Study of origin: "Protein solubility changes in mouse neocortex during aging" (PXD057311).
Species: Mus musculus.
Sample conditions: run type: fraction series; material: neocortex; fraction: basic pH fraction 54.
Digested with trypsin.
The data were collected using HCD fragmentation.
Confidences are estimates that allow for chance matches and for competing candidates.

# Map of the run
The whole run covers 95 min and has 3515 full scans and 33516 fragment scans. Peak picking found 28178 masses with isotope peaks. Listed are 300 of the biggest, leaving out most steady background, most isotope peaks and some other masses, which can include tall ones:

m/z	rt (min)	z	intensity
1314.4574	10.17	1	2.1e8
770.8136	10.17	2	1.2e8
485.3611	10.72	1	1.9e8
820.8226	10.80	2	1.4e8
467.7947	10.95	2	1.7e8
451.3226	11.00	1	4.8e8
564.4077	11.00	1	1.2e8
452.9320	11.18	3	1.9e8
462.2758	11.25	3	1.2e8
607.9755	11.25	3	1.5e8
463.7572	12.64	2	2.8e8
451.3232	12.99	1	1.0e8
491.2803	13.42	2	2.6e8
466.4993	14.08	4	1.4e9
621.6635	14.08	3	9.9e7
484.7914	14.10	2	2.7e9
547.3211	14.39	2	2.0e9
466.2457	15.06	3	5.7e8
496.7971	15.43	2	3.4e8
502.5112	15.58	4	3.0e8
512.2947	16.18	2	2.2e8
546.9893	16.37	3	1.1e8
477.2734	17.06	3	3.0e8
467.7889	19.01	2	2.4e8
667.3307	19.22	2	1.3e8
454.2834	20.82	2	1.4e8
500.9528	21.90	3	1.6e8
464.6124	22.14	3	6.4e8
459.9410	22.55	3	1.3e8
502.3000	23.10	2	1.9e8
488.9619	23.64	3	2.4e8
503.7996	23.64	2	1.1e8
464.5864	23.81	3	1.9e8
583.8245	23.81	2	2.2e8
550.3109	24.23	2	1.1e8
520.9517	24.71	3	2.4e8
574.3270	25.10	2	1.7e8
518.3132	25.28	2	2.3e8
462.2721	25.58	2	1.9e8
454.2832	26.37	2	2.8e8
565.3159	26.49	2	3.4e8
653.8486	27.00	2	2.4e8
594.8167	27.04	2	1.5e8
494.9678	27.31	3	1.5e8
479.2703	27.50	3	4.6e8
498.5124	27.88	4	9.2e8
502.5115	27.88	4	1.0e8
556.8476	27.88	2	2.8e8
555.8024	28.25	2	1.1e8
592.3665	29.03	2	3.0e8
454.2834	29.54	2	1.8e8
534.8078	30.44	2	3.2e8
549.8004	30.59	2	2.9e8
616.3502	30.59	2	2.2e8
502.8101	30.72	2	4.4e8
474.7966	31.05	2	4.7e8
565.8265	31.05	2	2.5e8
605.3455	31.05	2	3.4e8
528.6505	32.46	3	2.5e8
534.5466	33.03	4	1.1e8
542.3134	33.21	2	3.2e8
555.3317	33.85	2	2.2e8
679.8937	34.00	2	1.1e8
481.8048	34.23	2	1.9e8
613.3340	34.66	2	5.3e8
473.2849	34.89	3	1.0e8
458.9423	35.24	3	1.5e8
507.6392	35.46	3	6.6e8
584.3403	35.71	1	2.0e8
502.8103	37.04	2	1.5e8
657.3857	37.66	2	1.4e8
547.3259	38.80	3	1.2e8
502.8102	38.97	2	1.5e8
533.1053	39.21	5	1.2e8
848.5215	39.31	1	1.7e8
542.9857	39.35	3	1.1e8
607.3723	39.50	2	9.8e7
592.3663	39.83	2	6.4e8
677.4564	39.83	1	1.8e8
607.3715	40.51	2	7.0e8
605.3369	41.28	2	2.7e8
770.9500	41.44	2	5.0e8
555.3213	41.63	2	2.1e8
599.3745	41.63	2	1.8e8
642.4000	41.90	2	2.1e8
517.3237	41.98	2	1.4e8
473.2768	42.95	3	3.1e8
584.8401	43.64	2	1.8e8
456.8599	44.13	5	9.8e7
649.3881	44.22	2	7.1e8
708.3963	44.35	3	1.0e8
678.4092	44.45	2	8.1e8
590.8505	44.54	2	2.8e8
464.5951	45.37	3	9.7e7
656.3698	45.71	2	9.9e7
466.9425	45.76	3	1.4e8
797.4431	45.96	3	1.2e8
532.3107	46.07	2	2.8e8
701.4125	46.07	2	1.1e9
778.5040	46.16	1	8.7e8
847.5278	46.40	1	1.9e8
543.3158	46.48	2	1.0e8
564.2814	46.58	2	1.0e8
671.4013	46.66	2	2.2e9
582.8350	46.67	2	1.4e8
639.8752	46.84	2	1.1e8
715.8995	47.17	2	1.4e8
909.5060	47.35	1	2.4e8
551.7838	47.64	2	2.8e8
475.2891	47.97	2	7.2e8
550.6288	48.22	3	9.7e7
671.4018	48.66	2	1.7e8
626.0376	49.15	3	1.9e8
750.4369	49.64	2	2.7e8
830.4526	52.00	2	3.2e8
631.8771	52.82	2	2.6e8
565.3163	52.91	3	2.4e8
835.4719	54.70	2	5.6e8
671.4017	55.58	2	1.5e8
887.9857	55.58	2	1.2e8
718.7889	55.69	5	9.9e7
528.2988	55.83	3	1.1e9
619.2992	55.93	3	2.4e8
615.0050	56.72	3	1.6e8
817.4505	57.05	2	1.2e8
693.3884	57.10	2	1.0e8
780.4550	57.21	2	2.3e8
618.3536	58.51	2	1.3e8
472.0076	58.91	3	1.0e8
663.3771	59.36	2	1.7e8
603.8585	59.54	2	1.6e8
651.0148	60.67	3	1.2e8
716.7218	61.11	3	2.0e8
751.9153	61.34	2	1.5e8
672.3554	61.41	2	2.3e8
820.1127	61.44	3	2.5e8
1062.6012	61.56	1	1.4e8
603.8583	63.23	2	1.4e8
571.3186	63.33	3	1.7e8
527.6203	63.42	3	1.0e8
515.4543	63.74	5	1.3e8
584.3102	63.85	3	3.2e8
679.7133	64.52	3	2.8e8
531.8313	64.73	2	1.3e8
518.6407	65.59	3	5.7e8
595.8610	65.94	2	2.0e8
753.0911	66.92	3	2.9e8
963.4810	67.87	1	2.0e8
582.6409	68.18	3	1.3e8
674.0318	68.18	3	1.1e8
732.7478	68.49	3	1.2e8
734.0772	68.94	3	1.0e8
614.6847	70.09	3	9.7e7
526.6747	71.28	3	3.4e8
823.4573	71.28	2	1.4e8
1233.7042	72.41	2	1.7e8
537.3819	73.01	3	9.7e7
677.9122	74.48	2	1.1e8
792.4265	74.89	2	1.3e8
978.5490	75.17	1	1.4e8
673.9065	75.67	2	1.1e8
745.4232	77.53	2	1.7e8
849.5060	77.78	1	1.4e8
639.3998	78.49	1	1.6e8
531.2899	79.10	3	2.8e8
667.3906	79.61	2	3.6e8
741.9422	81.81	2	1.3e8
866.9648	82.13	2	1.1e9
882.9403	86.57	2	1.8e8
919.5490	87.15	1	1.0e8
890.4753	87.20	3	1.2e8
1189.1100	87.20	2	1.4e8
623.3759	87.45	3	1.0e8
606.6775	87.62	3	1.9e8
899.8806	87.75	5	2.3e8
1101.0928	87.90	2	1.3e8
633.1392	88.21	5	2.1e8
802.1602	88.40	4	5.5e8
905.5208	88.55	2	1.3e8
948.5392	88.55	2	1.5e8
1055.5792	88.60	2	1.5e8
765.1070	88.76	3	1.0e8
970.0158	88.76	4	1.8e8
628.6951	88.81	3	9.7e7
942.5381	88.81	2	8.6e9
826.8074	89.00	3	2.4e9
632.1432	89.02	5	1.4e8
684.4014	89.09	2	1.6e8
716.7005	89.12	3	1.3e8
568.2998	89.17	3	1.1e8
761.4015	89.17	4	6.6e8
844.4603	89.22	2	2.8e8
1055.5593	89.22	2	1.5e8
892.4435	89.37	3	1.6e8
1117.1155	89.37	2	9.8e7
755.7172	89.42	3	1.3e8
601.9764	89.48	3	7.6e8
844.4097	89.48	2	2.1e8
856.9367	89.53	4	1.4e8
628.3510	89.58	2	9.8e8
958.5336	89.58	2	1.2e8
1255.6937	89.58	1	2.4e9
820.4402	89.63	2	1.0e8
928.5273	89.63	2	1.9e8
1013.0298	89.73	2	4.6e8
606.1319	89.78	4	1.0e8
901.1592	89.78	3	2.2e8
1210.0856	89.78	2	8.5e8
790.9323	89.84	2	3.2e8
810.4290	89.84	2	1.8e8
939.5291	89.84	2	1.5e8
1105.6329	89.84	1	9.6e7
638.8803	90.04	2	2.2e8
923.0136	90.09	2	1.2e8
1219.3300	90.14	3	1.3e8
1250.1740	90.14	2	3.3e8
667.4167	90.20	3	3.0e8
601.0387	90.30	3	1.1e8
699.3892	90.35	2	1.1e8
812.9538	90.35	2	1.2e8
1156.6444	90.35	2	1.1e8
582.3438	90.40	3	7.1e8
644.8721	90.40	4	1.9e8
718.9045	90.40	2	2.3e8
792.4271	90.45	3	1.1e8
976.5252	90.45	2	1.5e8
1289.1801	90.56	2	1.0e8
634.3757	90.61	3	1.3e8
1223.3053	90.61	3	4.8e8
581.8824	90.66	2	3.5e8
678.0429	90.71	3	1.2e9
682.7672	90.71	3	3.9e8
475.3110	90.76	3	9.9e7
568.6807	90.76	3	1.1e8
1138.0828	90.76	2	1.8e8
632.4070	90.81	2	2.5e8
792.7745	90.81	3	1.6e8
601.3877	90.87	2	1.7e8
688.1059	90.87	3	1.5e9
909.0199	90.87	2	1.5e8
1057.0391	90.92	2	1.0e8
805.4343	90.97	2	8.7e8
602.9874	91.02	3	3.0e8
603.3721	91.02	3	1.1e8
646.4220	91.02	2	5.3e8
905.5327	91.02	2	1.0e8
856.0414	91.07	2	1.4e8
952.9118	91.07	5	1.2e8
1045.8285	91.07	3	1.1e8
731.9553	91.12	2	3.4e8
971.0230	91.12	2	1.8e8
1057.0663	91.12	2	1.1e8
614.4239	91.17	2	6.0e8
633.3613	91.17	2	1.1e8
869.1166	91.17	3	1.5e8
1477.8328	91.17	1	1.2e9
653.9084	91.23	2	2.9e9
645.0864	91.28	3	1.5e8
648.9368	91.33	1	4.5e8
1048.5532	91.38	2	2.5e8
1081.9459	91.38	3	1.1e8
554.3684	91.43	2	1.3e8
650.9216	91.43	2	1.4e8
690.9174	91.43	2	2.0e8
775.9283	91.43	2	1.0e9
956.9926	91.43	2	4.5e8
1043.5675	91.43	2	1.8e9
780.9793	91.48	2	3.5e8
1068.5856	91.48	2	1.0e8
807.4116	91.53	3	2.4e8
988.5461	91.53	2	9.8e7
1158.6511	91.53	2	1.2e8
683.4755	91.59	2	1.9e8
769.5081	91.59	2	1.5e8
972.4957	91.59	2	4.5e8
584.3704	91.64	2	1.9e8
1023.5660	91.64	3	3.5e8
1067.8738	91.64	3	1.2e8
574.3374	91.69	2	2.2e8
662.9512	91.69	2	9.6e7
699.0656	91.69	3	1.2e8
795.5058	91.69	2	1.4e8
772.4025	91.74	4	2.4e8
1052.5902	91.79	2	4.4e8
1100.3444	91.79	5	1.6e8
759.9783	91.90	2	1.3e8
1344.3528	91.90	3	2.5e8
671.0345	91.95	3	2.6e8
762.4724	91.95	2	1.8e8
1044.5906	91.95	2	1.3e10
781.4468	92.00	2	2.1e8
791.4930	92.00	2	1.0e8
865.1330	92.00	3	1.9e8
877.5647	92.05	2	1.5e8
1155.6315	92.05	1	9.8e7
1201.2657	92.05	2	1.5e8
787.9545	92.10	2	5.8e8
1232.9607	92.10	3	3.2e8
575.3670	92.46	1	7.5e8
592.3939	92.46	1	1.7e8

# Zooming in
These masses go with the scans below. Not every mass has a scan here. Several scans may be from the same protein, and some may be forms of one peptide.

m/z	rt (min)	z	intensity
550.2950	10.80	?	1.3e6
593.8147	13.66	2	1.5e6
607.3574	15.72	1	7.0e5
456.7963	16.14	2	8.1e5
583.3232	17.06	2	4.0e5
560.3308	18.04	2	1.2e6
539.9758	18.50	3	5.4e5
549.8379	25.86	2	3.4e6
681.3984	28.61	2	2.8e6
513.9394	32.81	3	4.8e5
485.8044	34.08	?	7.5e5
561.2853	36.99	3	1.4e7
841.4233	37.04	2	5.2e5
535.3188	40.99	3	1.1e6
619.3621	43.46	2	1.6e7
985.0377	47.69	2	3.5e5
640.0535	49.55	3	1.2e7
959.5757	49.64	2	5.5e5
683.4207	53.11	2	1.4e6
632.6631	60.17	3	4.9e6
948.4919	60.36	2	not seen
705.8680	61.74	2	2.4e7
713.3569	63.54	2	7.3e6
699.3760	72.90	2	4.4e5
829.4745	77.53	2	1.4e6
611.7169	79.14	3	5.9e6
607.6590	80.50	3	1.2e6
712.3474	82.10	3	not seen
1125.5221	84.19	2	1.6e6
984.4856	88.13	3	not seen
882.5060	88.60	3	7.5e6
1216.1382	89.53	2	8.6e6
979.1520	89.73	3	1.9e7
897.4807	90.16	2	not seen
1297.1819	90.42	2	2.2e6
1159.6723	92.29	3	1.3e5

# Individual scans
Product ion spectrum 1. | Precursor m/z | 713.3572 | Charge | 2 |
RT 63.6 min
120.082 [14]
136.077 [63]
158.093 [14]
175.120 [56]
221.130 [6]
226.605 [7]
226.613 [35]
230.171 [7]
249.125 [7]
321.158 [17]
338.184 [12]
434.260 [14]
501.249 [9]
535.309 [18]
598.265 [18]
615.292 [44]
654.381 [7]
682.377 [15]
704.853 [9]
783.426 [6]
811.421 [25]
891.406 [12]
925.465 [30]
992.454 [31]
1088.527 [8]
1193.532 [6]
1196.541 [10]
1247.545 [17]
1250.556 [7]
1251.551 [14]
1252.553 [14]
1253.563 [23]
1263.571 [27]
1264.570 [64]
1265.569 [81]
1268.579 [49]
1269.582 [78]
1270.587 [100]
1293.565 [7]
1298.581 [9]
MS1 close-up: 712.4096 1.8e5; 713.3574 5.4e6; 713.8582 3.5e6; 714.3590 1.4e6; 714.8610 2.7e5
Peak assignments: 175.120 y1+; 338.184 y2+; 501.249 y3+; 615.292 y4+; 891.406 y6+; 992.454 y7+; 434.260 b1+; 535.309 b2+; 682.377 b3+; 811.421 b4+; 925.465 b5+; 1088.527 b6+; 158.093 y1-NH3+; 321.158 y2-NH3+; 598.265 y4-NH3+; 654.381 a3+; 783.426 a4+; 221.130 int TF-CO; 249.125 int TF; 120.082 imm F; 136.077 imm Y
Matches:
- [TMTpro]-ETFENYYR - 99%

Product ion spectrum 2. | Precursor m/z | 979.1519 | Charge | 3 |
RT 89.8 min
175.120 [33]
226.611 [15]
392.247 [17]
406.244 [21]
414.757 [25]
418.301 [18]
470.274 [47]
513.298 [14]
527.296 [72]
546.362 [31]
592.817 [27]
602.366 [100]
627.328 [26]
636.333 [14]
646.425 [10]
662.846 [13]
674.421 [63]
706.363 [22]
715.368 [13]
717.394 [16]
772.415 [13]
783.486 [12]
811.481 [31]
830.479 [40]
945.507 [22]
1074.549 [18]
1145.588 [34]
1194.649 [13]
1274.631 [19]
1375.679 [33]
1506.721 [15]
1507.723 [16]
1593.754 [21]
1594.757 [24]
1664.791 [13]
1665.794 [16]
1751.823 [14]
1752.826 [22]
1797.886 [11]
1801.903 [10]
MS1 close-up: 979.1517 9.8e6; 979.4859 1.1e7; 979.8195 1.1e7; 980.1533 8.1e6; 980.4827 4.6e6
Peak assignments: 175.120 y1+; 602.366 y6+; 717.394 y7+; 830.479 y8+; 945.507 y9+; 1074.549 y10+; 1145.588 y11+; 1274.631 y12+; 1375.679 y13+; 1506.721 y14+; 1593.754 y15+; 1664.791 y16+; 1751.823 y17+; 418.301 b1+; 546.362 b2+; 674.421 b3+; 811.481 b4+; 406.244 b4++; 470.274 b5++; 527.296 b6++; 592.817 b7++; 636.333 b8++; 715.368 b10++; 627.328 b8-H2O++; 662.846 b9-H2O++; 706.363 b10-H2O++; 646.425 a3+; 783.486 a4+; 1507.723 y14+ iso1; 1594.757 y15+ iso1; 1665.794 y16+ iso1; 1752.826 y17+ iso1
Matches:
- [TMTpro]-LQQHQNMSASMTEAEDLDGGSLLR - 99%

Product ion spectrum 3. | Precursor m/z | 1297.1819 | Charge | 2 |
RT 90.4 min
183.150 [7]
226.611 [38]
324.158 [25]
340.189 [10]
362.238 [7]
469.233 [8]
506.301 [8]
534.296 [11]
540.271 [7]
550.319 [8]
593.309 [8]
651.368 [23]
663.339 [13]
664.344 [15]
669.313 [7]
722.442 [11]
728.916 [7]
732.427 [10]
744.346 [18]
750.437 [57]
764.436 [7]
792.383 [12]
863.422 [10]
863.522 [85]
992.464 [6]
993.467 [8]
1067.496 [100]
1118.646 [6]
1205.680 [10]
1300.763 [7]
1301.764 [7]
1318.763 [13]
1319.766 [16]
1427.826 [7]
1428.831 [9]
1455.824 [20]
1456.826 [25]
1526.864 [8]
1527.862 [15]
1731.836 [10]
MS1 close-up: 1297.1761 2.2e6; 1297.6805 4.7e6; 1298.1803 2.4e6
Peak assignments: 744.346 y7+; 1067.496 y10+; 362.238 b1+; 550.319 b3+; 651.368 b4+; 750.437 b5+; 863.522 b6+; 1118.646 b9+; 1205.680 b10+; 1318.763 b11+; 1455.824 b12+; 1526.864 b13+; 732.427 b5-H2O+; 1300.763 b11-H2O+; 722.442 a5+; 1427.826 a12+; 324.158 int PPE; 340.189 int EPI; 469.233 int EPIE; 534.296 int PPEPI; 540.271 int PIEEA; 593.309 int PSASLH; 663.339 int PPEPIE; 669.313 int PIEEAE; 1301.764 b11-H2O+ iso1; 1319.766 b11+ iso1; 1428.831 a12+ iso1; 1456.826 b12+ iso1
Matches:
- [TMTpro]-GTSTVLPSASLHAPPEPIEEAEG - 99%

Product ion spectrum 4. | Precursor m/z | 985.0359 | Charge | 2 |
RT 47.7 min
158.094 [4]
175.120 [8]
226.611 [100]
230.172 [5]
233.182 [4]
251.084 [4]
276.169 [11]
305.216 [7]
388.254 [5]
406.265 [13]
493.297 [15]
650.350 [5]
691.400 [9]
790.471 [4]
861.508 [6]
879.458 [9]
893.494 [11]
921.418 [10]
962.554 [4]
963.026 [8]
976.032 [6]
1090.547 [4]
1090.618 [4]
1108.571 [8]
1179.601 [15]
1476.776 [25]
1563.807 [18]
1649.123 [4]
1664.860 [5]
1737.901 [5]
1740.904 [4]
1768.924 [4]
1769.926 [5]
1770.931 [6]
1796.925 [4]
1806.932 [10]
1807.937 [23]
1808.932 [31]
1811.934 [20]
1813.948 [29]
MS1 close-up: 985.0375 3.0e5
Peak assignments: 175.120 y1+; 276.169 y2+; 650.350 y6+; 879.458 y9+; 1108.571 y11+; 1179.601 y12+; 1476.776 y15+; 1563.807 y16+; 406.265 b1+; 493.297 b2+; 691.400 b4+; 790.471 b5+; 861.508 b6+; 962.554 b7+; 1090.618 b8+; 158.094 y1-NH3+; 1090.547 y11-H2O+; 976.032 parent-H2O++; 305.216 cleaved tag
Matches:
- [TMTpro]-TSPTVATQTGASVTSTR - 99%

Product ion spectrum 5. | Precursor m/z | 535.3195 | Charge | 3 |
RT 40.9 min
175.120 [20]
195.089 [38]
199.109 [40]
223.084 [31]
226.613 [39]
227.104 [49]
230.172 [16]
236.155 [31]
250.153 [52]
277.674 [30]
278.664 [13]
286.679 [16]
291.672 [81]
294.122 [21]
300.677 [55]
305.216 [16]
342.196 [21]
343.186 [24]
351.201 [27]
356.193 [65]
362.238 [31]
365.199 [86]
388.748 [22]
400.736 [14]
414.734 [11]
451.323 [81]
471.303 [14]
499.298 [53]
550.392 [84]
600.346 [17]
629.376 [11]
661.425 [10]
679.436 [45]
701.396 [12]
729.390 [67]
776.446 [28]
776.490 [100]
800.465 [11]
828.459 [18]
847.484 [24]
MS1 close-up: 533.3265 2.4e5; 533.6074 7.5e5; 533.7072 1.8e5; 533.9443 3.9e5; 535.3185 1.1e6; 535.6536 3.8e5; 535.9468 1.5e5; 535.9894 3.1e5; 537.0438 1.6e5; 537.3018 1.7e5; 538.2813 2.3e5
Peak assignments: 451.323 y1+; 550.392 y2+; 679.436 y3+; 776.490 y4+; 388.748 y4++; 362.238 b1+; 499.298 b2+; 250.153 b2++; 600.346 b3+; 300.677 b3++; 729.390 b4+; 365.199 b4++; 828.459 b5+; 414.734 b5++; 661.425 y3-H2O+; 291.672 b3-H2O++; 356.193 b4-H2O++; 471.303 a2+; 701.396 a4+; 800.465 a5+; 199.109 int PE-CO; 227.104 int PE; 305.216 cleaved tag
Matches:
- [TMTpro]-GHTEVPEVK[TMTpro] - 99%

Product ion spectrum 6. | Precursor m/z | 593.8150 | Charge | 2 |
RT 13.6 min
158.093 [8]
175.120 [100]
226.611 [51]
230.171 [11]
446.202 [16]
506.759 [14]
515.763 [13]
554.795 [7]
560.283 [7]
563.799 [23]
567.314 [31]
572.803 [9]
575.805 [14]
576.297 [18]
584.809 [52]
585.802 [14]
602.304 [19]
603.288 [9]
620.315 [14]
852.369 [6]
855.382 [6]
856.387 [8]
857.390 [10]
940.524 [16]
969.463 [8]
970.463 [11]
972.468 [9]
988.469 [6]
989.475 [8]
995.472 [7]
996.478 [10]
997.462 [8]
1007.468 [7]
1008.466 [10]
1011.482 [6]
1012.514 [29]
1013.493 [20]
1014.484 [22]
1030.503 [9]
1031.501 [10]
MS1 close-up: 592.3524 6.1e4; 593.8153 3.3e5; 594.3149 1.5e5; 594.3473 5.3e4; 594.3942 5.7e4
Peak assignments: 175.120 y1+; 620.315 y5+; 567.314 b2+; 1012.514 b6+; 506.759 b6++; 158.093 y1-NH3+; 602.304 y5-H2O+; 603.288 y5-NH3+; 584.809 parent-H2O++; 446.202 int DSSR
Matches:
- [TMTpro]-FDSSRDR - 45%
- another sequence or form - 55%

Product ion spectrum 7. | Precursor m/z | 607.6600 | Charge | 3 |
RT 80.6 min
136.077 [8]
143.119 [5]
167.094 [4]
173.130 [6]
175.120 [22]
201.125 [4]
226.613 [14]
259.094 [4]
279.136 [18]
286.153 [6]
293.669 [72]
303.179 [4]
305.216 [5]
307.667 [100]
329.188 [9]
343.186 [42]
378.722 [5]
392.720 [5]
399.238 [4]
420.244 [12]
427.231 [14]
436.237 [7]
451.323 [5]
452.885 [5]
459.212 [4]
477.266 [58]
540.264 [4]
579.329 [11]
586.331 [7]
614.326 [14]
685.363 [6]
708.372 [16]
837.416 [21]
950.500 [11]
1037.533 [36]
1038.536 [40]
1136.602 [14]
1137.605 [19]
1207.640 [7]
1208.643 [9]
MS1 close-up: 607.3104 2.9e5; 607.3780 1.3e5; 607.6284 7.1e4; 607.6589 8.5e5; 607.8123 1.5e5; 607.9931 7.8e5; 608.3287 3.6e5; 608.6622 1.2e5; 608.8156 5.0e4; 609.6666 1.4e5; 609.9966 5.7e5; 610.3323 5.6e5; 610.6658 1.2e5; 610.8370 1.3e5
Peak assignments: 175.120 y1+; 303.179 y2+; 579.329 y4+; 708.372 y5+; 837.416 y6+; 950.500 y7+; 1037.533 y8+; 1136.602 y9+; 1207.640 y10+; 420.244 b1+; 477.266 b2+; 614.326 b3+; 307.667 b3++; 685.363 b4+; 343.186 b4++; 392.720 b5++; 436.237 b6++; 286.153 y2-NH3+; 399.238 y3-NH3+; 427.231 b6-H2O++; 586.331 a3+; 173.130 int SI-CO; 201.125 int SI; 259.094 int EE; 459.212 int SIEE; 136.077 imm Y; 305.216 cleaved tag; 1038.536 y8+ iso1; 1137.605 y9+ iso1; 1208.643 y10+ iso1
Matches:
- [TMTpro]-DGHAVSIEEYLQR - 99%

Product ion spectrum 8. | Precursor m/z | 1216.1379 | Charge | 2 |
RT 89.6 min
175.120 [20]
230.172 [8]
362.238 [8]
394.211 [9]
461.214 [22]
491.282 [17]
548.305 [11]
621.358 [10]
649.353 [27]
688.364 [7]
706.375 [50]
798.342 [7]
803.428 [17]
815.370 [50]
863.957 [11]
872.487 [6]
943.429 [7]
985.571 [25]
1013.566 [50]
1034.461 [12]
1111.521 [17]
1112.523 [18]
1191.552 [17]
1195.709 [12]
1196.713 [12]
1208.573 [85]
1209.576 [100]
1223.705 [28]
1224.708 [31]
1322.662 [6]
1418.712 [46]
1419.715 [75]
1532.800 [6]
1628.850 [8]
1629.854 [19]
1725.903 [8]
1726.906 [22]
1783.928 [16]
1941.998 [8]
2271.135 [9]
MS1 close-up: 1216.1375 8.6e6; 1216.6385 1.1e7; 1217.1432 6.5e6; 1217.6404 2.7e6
Peak assignments: 175.120 y1+; 461.214 y5+; 815.370 y9+; 943.429 y10+; 1111.521 y12+; 1208.573 y13+; 1418.712 y15+; 1628.850 y17+; 1725.903 y18+; 362.238 b1+; 491.282 b2+; 548.305 b3+; 649.353 b4+; 706.375 b5+; 803.428 b6+; 1013.566 b8+; 1223.705 b10+; 798.342 y9-NH3+; 1191.552 y13-NH3+; 688.364 b5-H2O+; 621.358 a4+; 985.571 a8+; 1195.709 a10+; 394.211 int PPAQ; 1112.523 y12+ iso1; 1196.713 a10+ iso1; 1209.576 y13+ iso1; 1224.708 b10+ iso1; 1419.715 y15+ iso1
Matches:
- [TMTpro]-GEGTGPPLPLPPAQPGAEGGGDR - 99%

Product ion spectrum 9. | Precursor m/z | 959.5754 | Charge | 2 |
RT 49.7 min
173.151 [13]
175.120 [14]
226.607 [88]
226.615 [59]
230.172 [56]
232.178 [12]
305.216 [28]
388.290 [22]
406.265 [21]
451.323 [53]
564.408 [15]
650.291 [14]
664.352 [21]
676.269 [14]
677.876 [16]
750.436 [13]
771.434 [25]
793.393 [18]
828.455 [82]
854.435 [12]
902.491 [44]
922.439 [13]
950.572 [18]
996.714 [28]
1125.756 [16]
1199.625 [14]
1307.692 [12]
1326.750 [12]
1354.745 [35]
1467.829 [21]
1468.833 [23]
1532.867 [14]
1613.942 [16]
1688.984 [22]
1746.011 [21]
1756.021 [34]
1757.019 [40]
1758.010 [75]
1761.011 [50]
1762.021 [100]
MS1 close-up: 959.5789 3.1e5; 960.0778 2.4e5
Peak assignments: 451.323 y1+; 564.408 y2+; 996.714 y3+; 1125.756 y4+; 406.265 b1+; 664.352 b3+; 793.393 b4+; 922.439 b5+; 1354.745 b6+; 677.876 b6++; 1467.829 b7+; 1326.750 a6+; 950.572 parent-H2O++; 305.216 cleaved tag; 1468.833 b7+ iso1
Matches:
- [TMTpro]-TEEEEK[TMTpro]IK[TMTpro] - 75%
- [TMTpro]-TEEEEK[TMTpro]LK[TMTpro] - 20%

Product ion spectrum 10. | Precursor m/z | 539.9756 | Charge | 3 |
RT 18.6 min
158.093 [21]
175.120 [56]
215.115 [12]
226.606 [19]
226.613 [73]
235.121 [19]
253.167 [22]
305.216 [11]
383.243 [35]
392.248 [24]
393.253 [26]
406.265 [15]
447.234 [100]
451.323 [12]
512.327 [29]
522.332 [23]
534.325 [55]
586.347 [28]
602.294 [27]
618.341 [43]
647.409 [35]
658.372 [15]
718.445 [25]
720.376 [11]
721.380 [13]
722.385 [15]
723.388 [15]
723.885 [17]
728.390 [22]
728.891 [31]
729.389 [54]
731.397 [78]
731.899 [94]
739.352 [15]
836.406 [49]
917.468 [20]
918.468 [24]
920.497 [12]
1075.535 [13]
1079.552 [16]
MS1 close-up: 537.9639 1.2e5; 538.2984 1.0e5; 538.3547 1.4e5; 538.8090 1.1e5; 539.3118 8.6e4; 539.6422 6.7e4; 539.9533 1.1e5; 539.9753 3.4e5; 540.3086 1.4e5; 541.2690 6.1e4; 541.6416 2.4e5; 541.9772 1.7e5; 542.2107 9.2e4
Peak assignments: 175.120 y1+; 447.234 y5+; 618.341 y10++; 383.243 b3+; 586.347 b8++; 658.372 b10++; 158.093 y1-NH3+; 215.115 y2-NH3+; 305.216 cleaved tag
Matches:
- [Acetyl]-ALRPSK[TMTpro]GDGSAGR - 90%

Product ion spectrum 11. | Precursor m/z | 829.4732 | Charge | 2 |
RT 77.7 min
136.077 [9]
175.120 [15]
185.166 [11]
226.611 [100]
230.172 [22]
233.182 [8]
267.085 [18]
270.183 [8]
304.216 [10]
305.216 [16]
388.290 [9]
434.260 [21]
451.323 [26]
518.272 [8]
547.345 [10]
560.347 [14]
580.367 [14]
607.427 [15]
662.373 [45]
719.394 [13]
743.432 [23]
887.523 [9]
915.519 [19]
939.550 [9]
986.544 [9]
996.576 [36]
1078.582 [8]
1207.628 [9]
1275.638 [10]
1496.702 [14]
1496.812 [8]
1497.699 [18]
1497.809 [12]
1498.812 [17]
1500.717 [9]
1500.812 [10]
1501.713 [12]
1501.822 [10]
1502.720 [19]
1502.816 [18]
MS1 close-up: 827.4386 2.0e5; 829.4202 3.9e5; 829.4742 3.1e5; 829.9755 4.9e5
Peak assignments: 451.323 y1+; 580.367 y2+; 743.432 y3+; 939.550 y5+; 996.576 y6+; 434.260 b1+; 547.345 b2+; 662.373 b3+; 719.394 b4+; 915.519 b6+; 1078.582 b7+; 1207.628 b8+; 887.523 a6+; 136.077 imm Y; 305.216 cleaved tag
Matches:
- [TMTpro]-ELDGPVYEK[TMTpro] - 99%

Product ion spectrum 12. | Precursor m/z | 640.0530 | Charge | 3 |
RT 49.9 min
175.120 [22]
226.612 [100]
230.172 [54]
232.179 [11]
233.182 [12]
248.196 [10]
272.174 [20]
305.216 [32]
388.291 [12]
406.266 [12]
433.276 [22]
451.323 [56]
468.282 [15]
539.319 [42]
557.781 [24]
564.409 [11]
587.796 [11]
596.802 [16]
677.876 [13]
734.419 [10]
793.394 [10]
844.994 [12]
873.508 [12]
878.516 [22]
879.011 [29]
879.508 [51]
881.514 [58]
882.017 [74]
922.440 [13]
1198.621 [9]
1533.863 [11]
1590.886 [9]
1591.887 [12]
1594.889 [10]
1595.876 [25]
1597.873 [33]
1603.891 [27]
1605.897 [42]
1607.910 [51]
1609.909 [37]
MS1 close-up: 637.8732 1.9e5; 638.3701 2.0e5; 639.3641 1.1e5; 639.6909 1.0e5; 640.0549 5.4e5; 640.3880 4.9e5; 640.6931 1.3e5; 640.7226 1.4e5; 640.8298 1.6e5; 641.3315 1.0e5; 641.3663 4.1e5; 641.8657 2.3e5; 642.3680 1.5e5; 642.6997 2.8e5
Peak assignments: 451.323 y1+; 564.409 y2+; 406.266 b1+; 793.394 b4+; 922.440 b5+; 677.876 b6++; 734.419 b7++; 305.216 cleaved tag
Matches:
- [TMTpro]-TEEEEK[TMTpro]IK[TMTpro] - 70%
- [TMTpro]-TEEEEK[TMTpro]LK[TMTpro] - 20%

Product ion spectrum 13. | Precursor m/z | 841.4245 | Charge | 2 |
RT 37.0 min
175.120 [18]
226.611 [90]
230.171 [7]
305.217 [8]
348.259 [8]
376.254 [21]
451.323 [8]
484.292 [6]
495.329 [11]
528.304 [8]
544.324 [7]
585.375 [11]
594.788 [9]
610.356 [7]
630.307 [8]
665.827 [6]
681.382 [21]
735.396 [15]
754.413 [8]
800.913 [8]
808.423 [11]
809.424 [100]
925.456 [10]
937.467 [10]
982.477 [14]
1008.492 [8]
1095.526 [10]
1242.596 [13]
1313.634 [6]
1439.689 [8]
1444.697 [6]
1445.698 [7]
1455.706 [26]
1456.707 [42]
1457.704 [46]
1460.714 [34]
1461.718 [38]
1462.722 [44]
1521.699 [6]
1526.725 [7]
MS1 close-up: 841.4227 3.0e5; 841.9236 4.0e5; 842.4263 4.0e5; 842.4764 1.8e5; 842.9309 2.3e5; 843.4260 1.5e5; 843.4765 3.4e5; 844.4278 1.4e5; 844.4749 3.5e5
Peak assignments: 175.120 y1+; 544.324 y5+; 681.382 y6+; 925.456 y8+; 376.254 b1+; 610.356 b3+; 1008.492 y9-CH4SO+; 1095.526 y10-CH4SO+; 1242.596 y11-CH4SO+; 808.423 b5-CH4SO+; 937.467 b6-CH4SO+; 348.259 a1+; 495.329 a2+; 809.424 parent-CH4SO++; 305.217 cleaved tag
Matches:
- [TMTpro]-AFSM[Oxidation]DEHNAALR - 90%

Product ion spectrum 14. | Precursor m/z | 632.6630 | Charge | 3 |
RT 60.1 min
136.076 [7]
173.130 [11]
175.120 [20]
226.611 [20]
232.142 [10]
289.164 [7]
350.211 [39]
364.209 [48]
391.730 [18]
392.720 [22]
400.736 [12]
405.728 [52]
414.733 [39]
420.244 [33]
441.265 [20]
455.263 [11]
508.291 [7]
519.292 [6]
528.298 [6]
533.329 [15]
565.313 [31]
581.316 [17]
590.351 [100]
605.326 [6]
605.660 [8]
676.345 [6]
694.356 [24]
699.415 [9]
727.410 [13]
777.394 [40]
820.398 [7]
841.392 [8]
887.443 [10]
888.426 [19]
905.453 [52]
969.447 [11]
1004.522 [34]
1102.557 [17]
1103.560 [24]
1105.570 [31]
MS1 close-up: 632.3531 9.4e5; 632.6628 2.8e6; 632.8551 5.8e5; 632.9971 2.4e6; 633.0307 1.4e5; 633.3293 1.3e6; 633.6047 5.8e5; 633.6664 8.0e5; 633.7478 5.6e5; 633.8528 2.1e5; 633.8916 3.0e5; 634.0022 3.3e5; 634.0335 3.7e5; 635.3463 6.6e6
Peak assignments: 175.120 y1+; 232.142 y2+; 508.291 y4+; 565.313 y5+; 694.356 y6+; 841.392 y7+; 969.447 y8+; 420.244 b1+; 533.329 b2+; 590.351 b3+; 727.410 b4+; 364.209 b4++; 414.733 b5++; 528.298 b7++; 676.345 y6-H2O+; 777.394 y7-CH4SO+; 905.453 y8-CH4SO+; 1004.522 y9-CH4SO+; 1105.570 y10-CH4SO+; 405.728 b5-H2O++; 455.263 b6-H2O++; 519.292 b7-H2O++; 699.415 a4+; 136.076 imm Y
Matches:
- [TMTpro]-DLGHTVQM[Oxidation]EGYLGR - 99%

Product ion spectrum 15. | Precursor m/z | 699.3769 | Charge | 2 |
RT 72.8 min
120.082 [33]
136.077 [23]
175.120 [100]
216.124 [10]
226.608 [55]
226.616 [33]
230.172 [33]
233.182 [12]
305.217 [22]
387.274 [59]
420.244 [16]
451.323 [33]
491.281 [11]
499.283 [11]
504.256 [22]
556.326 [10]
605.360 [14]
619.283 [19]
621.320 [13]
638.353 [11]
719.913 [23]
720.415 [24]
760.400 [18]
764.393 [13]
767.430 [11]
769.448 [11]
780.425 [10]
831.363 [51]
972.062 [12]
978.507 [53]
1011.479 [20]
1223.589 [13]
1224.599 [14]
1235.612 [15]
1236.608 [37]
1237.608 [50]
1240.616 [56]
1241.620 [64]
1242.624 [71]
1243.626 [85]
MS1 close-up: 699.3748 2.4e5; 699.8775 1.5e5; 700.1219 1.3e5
Peak assignments: 175.120 y1+; 387.274 y3+; 978.507 y9+; 420.244 b1+; 621.320 b3+; 1011.479 b7+; 760.400 y7-NH3+; 120.082 imm F; 305.217 cleaved tag
Matches:
- [TMTpro]-DSNFAGDLVR - 50%
- another sequence or form - 50%

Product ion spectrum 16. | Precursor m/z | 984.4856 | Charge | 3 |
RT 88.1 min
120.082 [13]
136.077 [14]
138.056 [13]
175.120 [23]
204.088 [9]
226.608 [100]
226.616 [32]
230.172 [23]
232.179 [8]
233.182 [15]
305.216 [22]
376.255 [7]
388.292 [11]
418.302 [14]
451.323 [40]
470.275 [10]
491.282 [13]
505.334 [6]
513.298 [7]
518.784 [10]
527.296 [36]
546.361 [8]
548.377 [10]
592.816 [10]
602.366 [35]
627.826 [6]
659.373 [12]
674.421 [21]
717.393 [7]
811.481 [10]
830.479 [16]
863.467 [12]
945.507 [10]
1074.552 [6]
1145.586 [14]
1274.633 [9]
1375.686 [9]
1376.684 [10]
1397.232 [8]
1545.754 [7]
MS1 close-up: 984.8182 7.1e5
Against scan 2, this peptide measures about 16.00 Da heavier. The peaks in common include that scan's y6+, y7+, y8+, y9+, y10+, y11+, y12+ and y13+.
Peak assignments: 175.120 y1+; 602.366 y6+; 717.393 y7+; 830.479 y8+; 945.507 y9+; 1074.552 y10+; 1145.586 y11+; 1274.633 y12+; 1375.686 y13+; 418.302 b1+; 546.361 b2+; 674.421 b3+; 811.481 b4+; 470.275 b5++; 527.296 b6++; 592.816 b7++; 1545.754 y15-CH4SO+; 518.784 b6-NH3++; 305.216 cleaved tag; 1376.684 y13+ iso1
Matches:
- [TMTpro]-LQQHQNMSASM[Oxidation]TEAEDLDGGSLLR - 95%
- [TMTpro]-LQQHQNM[Oxidation]SASMTEAEDLDGGSLLR - 5%

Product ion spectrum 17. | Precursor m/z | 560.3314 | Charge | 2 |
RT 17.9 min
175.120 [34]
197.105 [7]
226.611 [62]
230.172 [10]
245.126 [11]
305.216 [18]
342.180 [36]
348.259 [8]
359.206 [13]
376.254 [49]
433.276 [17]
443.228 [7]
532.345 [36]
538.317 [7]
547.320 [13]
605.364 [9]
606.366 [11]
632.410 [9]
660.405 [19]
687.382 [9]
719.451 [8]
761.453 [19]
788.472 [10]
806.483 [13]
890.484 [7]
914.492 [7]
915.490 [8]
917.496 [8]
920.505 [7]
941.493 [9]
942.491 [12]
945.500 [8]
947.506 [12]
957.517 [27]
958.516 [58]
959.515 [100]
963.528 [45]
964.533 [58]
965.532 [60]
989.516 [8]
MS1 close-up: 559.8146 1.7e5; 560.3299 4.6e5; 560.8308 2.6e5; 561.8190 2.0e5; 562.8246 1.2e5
Peak assignments: 175.120 y1+; 359.206 y3+; 687.382 y7+; 433.276 b1+; 547.320 b3+; 660.405 b4+; 761.453 b5+; 245.126 y2-NH3+; 342.180 y3-NH3+; 443.228 y4-NH3+; 632.410 a4+; 305.216 cleaved tag
Matches:
- [TMTpro]-QGGLTPSR - 98%

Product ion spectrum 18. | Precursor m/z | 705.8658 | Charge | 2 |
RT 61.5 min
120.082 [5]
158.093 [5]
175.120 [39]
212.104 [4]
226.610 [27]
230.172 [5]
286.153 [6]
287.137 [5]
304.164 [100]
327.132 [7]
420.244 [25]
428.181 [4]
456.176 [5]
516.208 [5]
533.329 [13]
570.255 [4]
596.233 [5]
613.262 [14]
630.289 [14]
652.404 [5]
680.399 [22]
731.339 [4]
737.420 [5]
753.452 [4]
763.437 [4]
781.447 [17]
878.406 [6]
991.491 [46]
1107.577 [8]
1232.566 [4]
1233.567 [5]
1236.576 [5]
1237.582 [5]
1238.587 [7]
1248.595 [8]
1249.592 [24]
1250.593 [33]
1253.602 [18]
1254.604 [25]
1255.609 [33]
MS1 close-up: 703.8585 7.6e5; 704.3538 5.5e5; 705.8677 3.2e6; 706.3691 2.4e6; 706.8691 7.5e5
Peak assignments: 175.120 y1+; 304.164 y2+; 630.289 y5+; 731.339 y6+; 878.406 y7+; 991.491 y8+; 420.244 b1+; 533.329 b2+; 680.399 b3+; 781.447 b4+; 1107.577 b7+; 158.093 y1-NH3+; 286.153 y2-H2O+; 287.137 y2-NH3+; 516.208 y4-NH3+; 613.262 y5-NH3+; 763.437 b4-H2O+; 652.404 a3+; 753.452 a4+; 212.104 int PN; 327.132 int PND; 428.181 int TPND; 456.176 int PNDE; 120.082 imm F
Matches:
- [TMTpro]-DIFTPNDER - 99%

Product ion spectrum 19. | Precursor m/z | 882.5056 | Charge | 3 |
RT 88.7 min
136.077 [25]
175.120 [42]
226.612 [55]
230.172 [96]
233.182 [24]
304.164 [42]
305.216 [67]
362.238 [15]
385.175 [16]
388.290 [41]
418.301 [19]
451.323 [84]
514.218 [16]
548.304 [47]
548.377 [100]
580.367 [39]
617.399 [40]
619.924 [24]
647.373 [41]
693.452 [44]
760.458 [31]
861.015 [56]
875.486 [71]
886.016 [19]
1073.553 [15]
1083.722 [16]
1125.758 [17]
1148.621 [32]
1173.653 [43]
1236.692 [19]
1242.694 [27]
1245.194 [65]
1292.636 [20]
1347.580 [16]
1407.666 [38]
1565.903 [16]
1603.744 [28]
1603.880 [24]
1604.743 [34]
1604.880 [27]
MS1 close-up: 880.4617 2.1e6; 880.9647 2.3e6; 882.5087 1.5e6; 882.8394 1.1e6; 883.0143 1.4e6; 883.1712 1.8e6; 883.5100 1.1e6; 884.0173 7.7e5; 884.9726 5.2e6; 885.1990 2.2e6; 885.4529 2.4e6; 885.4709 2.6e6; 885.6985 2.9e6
Peak assignments: 451.323 y1+; 580.367 y2+; 693.452 y3+; 1125.758 y4+; 619.924 y5++; 886.016 y10++; 362.238 b1+; 548.304 b3+; 647.373 b4+; 760.458 b5+; 875.486 b6+; 1292.636 b10+; 1407.666 b11+; 305.216 cleaved tag
Matches:
- [TMTpro]-GGEVLDSSQDDIK[TMTpro]LEK[TMTpro] - 99%

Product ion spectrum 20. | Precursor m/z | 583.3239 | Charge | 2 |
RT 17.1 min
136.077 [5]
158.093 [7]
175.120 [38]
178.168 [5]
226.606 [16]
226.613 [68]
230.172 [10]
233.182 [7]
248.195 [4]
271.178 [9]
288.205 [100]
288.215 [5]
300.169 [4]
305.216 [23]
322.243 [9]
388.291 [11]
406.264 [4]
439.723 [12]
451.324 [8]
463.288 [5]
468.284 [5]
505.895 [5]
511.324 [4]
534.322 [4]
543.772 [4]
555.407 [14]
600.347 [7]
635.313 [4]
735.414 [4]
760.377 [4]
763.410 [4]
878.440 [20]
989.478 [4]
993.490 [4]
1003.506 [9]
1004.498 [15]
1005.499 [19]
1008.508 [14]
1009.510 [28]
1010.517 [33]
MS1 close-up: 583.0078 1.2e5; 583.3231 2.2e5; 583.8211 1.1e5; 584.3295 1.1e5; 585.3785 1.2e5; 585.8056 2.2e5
Peak assignments: 175.120 y1+; 288.205 y2+; 760.377 y6+; 406.264 b1+; 463.288 b2+; 600.347 b3+; 763.410 b4+; 878.440 b5+; 439.723 b5++; 158.093 y1-NH3+; 271.178 y2-NH3+; 735.414 a4+; 136.077 imm Y; 305.216 cleaved tag
Matches:
- [TMTpro]-TGHYDLR - 99%

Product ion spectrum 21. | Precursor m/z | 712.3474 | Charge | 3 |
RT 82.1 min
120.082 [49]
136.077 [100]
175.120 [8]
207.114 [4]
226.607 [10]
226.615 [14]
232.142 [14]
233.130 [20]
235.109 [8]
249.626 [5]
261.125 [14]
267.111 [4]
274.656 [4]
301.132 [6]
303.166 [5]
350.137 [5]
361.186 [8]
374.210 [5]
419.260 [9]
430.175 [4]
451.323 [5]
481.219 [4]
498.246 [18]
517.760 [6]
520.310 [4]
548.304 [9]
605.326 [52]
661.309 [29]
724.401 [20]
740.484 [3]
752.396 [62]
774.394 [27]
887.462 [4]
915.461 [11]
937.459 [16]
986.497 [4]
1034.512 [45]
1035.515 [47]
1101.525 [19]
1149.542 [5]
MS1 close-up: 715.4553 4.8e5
Peak assignments: 175.120 y1+; 232.142 y2+; 361.186 y3+; 498.246 y4+; 249.626 y4++; 661.309 y5+; 774.394 y6+; 937.459 y7+; 1034.512 y8+; 517.760 y8++; 1149.542 y9+; 419.260 b1+; 548.304 b2+; 605.326 b3+; 752.396 b4+; 915.461 b5+; 986.497 b6+; 1101.525 b7+; 481.219 y4-NH3+; 520.310 a2+; 724.401 a4+; 887.462 a5+; 207.114 int YA-CO; 233.130 int PY-CO; 235.109 int YA; 261.125 int PY; 267.111 int HE; 301.132 int YH; 350.137 int YAD; 374.210 int PYL; 430.175 int YHE; 120.082 imm F; 136.077 imm Y; 1035.515 y8+ iso1
Matches:
- [TMTpro]-NEGFYADPYLYHEGR - 99%

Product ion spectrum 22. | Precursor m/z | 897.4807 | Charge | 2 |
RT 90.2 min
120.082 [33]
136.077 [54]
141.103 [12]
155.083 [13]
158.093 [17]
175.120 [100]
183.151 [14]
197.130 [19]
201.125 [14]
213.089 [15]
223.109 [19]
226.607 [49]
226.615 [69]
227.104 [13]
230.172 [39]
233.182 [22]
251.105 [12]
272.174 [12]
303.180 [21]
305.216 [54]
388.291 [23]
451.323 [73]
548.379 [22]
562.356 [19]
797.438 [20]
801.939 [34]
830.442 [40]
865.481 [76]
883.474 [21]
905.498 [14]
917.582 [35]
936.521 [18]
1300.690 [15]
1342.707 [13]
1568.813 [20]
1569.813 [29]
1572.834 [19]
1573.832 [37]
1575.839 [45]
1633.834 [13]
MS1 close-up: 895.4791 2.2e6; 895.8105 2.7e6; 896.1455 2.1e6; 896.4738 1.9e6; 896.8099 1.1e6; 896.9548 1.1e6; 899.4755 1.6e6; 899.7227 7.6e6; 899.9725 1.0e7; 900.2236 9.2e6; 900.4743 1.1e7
Peak assignments: 175.120 y1+; 303.180 y2+; 830.442 y7+; 1342.707 y12+; 158.093 y1-NH3+; 305.216 cleaved tag
Matches:
- [TMTpro]-M[Oxidation]GVIQDVLGEEQR - 90%

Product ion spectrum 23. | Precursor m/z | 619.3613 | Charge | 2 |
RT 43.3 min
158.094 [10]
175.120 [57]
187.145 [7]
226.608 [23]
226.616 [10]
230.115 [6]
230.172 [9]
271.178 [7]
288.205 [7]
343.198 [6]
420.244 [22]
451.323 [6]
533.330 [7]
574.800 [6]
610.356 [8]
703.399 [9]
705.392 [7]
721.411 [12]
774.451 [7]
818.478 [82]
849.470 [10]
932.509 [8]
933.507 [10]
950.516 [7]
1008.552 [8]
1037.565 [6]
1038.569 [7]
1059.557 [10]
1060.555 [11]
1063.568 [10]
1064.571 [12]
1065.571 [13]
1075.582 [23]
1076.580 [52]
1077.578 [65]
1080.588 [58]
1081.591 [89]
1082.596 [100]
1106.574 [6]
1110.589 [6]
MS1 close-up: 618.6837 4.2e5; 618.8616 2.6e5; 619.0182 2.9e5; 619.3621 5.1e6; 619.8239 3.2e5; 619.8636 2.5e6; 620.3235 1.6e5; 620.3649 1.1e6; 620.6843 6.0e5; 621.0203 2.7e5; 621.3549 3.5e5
Peak assignments: 175.120 y1+; 288.205 y2+; 705.392 y6+; 818.478 y7+; 420.244 b1+; 533.330 b2+; 721.411 b4+; 849.470 b5+; 950.516 b6+; 158.094 y1-NH3+; 271.178 y2-NH3+; 703.399 b4-H2O+; 932.509 b6-H2O+; 610.356 parent-H2O++; 343.198 int QTL
Matches:
- [TMTpro]-DLSTQTLR - 75%
- [TMTpro]-DLSTQTIR - 20%

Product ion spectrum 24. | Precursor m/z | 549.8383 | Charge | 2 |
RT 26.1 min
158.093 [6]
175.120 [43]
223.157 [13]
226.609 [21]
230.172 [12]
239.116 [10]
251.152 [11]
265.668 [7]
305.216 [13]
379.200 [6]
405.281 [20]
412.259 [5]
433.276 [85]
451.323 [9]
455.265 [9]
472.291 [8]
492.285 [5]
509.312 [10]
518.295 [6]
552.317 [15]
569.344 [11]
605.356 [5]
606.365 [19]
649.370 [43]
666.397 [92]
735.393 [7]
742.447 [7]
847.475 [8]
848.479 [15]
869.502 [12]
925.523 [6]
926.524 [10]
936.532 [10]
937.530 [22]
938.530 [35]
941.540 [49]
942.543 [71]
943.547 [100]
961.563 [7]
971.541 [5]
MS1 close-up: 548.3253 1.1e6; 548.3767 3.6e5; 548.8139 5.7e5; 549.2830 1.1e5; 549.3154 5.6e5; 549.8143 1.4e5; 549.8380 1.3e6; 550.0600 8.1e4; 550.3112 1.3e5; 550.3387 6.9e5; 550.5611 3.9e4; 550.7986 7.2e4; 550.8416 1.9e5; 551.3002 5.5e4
Peak assignments: 175.120 y1+; 472.291 y4+; 569.344 y5+; 666.397 y6+; 433.276 b1+; 158.093 y1-NH3+; 455.265 y4-NH3+; 552.317 y5-NH3+; 649.370 y6-NH3+; 405.281 a1+; 379.200 int PPPS; 492.285 int PPPSI; 305.216 cleaved tag
Matches:
- [TMTpro]-QPPPSIR - 98%

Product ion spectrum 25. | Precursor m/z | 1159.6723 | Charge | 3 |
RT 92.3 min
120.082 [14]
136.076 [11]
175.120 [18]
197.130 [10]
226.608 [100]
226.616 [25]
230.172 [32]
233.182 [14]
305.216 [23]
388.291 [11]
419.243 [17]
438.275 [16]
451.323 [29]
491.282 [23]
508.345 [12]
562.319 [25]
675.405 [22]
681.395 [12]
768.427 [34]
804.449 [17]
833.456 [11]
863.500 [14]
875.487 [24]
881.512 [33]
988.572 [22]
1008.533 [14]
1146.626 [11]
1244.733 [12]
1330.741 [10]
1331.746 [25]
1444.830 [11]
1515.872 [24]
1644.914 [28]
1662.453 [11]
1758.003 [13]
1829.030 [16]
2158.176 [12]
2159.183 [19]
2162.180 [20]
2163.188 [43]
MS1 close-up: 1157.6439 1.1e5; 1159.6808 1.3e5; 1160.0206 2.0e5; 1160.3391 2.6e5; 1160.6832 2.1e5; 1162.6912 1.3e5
Peak assignments: 451.323 y1+; 508.345 y2+; 1008.533 y6+; 681.395 b4+; 768.427 b5+; 881.512 b6+; 863.500 b6-H2O+; 438.275 int PVIQ; 120.082 imm F; 136.076 imm Y; 305.216 cleaved tag
Matches:
- [TMTpro]-TGAFSIPVIQIVYETLK[TMTpro]DQQEGK[TMTpro] - 90%

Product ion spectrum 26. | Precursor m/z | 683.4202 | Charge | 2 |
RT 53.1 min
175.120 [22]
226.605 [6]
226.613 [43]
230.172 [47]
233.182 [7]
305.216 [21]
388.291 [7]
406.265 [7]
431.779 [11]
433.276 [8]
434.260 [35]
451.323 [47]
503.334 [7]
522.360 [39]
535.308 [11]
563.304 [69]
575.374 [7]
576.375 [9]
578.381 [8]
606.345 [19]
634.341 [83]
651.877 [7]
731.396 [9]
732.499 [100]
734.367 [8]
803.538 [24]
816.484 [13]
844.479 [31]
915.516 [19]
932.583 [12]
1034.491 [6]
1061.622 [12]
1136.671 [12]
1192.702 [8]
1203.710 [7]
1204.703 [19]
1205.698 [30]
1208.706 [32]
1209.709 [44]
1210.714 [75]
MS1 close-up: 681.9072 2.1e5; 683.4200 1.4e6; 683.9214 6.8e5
Peak assignments: 451.323 y1+; 522.360 y2+; 732.499 y4+; 803.538 y5+; 932.583 y6+; 434.260 b1+; 563.304 b2+; 634.341 b3+; 731.396 b4+; 844.479 b5+; 915.516 b6+; 406.265 a1+; 535.308 a2+; 606.345 a3+; 816.484 a5+; 305.216 cleaved tag
Matches:
- [TMTpro]-EEAPLAK[TMTpro] - 99%

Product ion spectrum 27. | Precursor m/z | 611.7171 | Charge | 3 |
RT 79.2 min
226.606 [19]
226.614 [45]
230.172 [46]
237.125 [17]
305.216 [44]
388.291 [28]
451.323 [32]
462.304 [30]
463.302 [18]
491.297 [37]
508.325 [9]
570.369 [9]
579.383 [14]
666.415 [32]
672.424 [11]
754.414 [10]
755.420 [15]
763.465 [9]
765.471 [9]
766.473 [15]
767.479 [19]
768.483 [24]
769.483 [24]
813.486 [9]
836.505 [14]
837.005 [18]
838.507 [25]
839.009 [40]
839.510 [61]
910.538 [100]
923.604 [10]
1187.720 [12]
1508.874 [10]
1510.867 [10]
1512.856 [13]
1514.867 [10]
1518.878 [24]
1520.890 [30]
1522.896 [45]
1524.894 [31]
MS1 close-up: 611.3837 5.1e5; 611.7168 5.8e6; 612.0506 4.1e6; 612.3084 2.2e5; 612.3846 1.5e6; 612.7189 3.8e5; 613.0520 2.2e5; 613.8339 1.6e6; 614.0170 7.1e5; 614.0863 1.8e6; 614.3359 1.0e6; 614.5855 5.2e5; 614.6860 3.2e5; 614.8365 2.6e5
Peak assignments: 451.323 y1+; 579.383 y2+; 666.415 y3+; 813.486 y4+; 910.538 y5+; 491.297 b1+; 923.604 b2+; 462.304 b2++; 463.302 a1+; 305.216 cleaved tag
Matches:
- [TMTpro]-WK[TMTpro]PFSQK[TMTpro] - 99%

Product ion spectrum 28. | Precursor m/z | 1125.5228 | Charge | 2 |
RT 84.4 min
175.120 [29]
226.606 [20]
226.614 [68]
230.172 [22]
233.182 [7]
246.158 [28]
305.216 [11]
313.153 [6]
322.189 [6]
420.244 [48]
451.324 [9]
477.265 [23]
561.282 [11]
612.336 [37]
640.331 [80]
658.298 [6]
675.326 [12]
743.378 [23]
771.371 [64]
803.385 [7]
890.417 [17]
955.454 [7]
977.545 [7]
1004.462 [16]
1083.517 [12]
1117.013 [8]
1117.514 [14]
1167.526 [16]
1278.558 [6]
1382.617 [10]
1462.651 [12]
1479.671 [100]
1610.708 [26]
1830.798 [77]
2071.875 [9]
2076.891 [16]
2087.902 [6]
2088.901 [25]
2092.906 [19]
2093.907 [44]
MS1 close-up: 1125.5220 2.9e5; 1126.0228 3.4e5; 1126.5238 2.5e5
Peak assignments: 175.120 y1+; 246.158 y2+; 561.282 y4+; 675.326 y5+; 803.385 y6+; 890.417 y7+; 1004.462 y8+; 1167.526 y9+; 1382.617 y11+; 1479.671 y12+; 1610.708 y13+; 1830.798 y15+; 420.244 b1+; 477.265 b2+; 640.331 b3+; 771.371 b4+; 955.454 b6+; 1083.517 b7+; 658.298 y5-NH3+; 1278.558 y10-NH3+; 1462.651 y12-NH3+; 612.336 a3+; 743.378 a4+; 1117.013 parent-NH3++; 313.153 int PSQ; 305.216 cleaved tag; 1117.514 parent-NH3++ iso1
Matches:
- [TMTpro]-DGYMPSQYNSQNWEAR - 99%

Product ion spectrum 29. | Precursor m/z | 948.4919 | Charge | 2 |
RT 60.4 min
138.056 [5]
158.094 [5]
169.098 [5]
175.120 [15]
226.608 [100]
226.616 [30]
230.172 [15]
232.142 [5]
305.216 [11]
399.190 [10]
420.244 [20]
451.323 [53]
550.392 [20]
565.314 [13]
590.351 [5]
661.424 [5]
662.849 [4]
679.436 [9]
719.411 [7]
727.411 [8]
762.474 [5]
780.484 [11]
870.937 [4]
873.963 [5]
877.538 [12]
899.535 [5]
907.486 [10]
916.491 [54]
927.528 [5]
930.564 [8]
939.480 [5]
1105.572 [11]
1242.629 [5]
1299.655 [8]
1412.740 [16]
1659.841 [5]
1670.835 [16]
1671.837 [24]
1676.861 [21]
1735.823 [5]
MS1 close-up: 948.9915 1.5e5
The same neutral mass as scan 14, in a different charge state and at about the same time. Recurring here: scan 14's b1+, b3+, b4+, y1+, y2+ and y5+.
Peak assignments: 175.120 y1+; 232.142 y2+; 565.314 y5+; 420.244 b1+; 590.351 b3+; 727.411 b4+; 927.528 b6+; 158.094 y1-NH3+; 1105.572 y10-CH4SO+; 1242.629 y11-CH4SO+; 1299.655 y12-CH4SO+; 1412.740 y13-CH4SO+; 899.535 a6+; 916.491 parent-CH4SO++; 939.480 parent-H2O++; 305.216 cleaved tag
Matches:
- [TMTpro]-DLGHTVQM[Oxidation]EGYLGR - 90%

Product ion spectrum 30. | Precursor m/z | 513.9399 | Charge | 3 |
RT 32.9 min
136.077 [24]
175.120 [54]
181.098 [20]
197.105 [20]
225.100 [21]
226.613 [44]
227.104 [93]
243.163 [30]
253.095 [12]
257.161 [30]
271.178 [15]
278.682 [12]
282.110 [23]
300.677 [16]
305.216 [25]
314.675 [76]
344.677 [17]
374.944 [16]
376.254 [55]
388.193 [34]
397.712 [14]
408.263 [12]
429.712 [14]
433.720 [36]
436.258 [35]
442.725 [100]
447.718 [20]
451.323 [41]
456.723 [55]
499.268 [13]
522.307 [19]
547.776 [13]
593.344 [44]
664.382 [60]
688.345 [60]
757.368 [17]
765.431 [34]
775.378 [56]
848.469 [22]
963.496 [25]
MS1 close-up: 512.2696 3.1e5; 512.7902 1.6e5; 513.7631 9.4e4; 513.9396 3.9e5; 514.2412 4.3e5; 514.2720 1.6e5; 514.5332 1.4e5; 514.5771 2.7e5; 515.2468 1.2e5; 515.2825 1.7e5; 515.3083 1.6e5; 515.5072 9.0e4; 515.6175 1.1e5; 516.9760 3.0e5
Peak assignments: 175.120 y1+; 522.307 y4+; 593.344 y5+; 664.382 y6+; 765.431 y7+; 376.254 b1+; 257.161 b2++; 314.675 b3++; 775.378 b4+; 388.193 b4++; 271.178 y2-NH3+; 848.469 y8-CH4SO+; 963.496 y9-CH4SO+; 757.368 b4-H2O+; 429.712 b5-H2O++; 225.100 int HD-CO; 253.095 int HD; 136.077 imm Y; 305.216 cleaved tag
Matches:
- [TMTpro]-AHDM[Oxidation]TAAAYLR - 99%

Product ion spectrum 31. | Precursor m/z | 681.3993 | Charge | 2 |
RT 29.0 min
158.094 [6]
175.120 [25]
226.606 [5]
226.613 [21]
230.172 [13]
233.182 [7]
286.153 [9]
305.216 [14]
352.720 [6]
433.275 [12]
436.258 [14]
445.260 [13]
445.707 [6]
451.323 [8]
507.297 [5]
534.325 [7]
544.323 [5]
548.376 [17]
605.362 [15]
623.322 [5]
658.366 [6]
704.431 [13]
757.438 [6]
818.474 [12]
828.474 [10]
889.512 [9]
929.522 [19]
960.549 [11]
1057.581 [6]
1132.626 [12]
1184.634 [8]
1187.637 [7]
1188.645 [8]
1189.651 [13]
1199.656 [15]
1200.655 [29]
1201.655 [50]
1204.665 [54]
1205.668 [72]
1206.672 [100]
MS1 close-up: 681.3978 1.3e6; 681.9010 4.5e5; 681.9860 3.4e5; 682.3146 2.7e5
Peak assignments: 175.120 y1+; 544.323 y5+; 658.366 y6+; 757.438 y7+; 828.474 y8+; 929.522 y9+; 433.275 b1+; 534.325 b2+; 605.362 b3+; 704.431 b4+; 818.474 b5+; 889.512 b6+; 960.549 b7+; 158.094 y1-NH3+; 286.153 y2-NH3+; 305.216 cleaved tag
Matches:
- [TMTpro]-QTAVNAAVQR - 99%

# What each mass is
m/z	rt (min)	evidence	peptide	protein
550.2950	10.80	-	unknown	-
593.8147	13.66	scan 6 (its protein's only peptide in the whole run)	[TMTpro]-FDSSRDR (only a guess)	Fkbp1a (or a close relative), if the peptide is right (rests on one peptide)
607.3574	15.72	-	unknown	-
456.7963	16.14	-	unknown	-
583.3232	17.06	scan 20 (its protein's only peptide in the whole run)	[TMTpro]-TGHYDLR	Thnsl1 (rests on one peptide)
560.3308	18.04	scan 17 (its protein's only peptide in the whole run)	[TMTpro]-QGGLTPSR	Nav1 (rests on one peptide)
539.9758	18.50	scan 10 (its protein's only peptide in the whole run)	[Acetyl]-ALRPSK[TMTpro]GDGSAGR	Tbc1d20 (rests on one peptide)
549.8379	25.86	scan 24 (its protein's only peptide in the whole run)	[TMTpro]-QPPPSIR	Prrc2c (rests on one peptide)
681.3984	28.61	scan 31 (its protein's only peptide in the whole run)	[TMTpro]-QTAVNAAVQR	Apc (rests on one peptide)
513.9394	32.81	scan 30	[TMTpro]-AHDM[Oxidation]TAAAYLR	Vps13c
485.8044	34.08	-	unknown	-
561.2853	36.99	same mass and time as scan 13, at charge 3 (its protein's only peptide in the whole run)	[TMTpro]-AFSM[Oxidation]DEHNAALR	Gprc5b (rests on one peptide)
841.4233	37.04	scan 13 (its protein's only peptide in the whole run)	[TMTpro]-AFSM[Oxidation]DEHNAALR	Gprc5b (rests on one peptide)
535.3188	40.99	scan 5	[TMTpro]-GHTEVPEVK[TMTpro]	Mtmr3
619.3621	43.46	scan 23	[TMTpro]-DLSTQTLR (I or L uncertain)	Aamp
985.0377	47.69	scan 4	[TMTpro]-TSPTVATQTGASVTSTR	Fam117b
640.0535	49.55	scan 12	[TMTpro]-TEEEEK[TMTpro]IK[TMTpro] (I or L uncertain)	Uchl3 (or a close relative)
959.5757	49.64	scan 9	[TMTpro]-TEEEEK[TMTpro]IK[TMTpro] (I or L uncertain)	Uchl3 (or a close relative)
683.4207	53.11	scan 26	[TMTpro]-EEAPLAK[TMTpro]	Mtmr3
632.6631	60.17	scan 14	[TMTpro]-DLGHTVQM[Oxidation]EGYLGR	Sptb
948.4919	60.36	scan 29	[TMTpro]-DLGHTVQM[Oxidation]EGYLGR	Sptb
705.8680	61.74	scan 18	[TMTpro]-DIFTPNDER	Exoc1
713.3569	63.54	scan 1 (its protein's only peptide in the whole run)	[TMTpro]-ETFENYYR	Exoc6 (or a close relative) (rests on one peptide)
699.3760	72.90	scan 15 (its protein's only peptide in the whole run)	[TMTpro]-DSNFAGDLVR (only a guess)	Ddx42, if the peptide is right (rests on one peptide)
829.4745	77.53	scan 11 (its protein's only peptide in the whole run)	[TMTpro]-ELDGPVYEK[TMTpro]	Srgap1 (rests on one peptide)
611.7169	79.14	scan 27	[TMTpro]-WK[TMTpro]PFSQK[TMTpro]	Vps13c
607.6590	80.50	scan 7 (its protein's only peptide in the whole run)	[TMTpro]-DGHAVSIEEYLQR	Zeb2 (rests on one peptide)
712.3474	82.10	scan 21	[TMTpro]-NEGFYADPYLYHEGR	Skt
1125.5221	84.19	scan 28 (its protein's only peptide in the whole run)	[TMTpro]-DGYMPSQYNSQNWEAR	Gss (rests on one peptide)
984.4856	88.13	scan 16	[TMTpro]-LQQHQNMSASM[Oxidation]TEAEDLDGGSLLR (site uncertain)	Exoc1
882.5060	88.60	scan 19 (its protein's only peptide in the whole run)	[TMTpro]-GGEVLDSSQDDIK[TMTpro]LEK[TMTpro]	Clpx (rests on one peptide)
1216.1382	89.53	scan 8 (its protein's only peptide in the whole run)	[TMTpro]-GEGTGPPLPLPPAQPGAEGGGDR	Atad3a (rests on one peptide)
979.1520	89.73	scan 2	[TMTpro]-LQQHQNMSASMTEAEDLDGGSLLR	Exoc1
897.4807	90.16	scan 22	[TMTpro]-M[Oxidation]GVIQDVLGEEQR	Arhgap35
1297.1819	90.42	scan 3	[TMTpro]-GTSTVLPSASLHAPPEPIEEAEG	Fam117b
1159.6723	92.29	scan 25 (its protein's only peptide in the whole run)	[TMTpro]-TGAFSIPVIQIVYETLK[TMTpro]DQQEGK[TMTpro]	Ddx1 (rests on one peptide)

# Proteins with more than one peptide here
- Scans 2, 16 and 18: 2 peptides of Exocyst complex component 1 (Exoc1, Q8R3S6). These scans cover residues 11-19 and 539-562 of its 894 residues.
- Scans 3 and 4: 2 peptides of Protein FAM117B (Fam117b, Q3U3E2). These scans cover residues 101-117 and 562-584 of its 584 residues.
- Scans 5 and 26: 2 peptides of Phosphatidylinositol-3,5-bisphosphate 3-phosphatase MTMR3 (Mtmr3, Q8K296). These scans cover residues 710-725 of its 1196 residues.
- Scans 27 and 30: 2 peptides of Intermembrane lipid transfer protein VPS13C (Vps13c, Q8BX70). These scans cover residues 1463-1473 and 3122-3128 of its 3748 residues.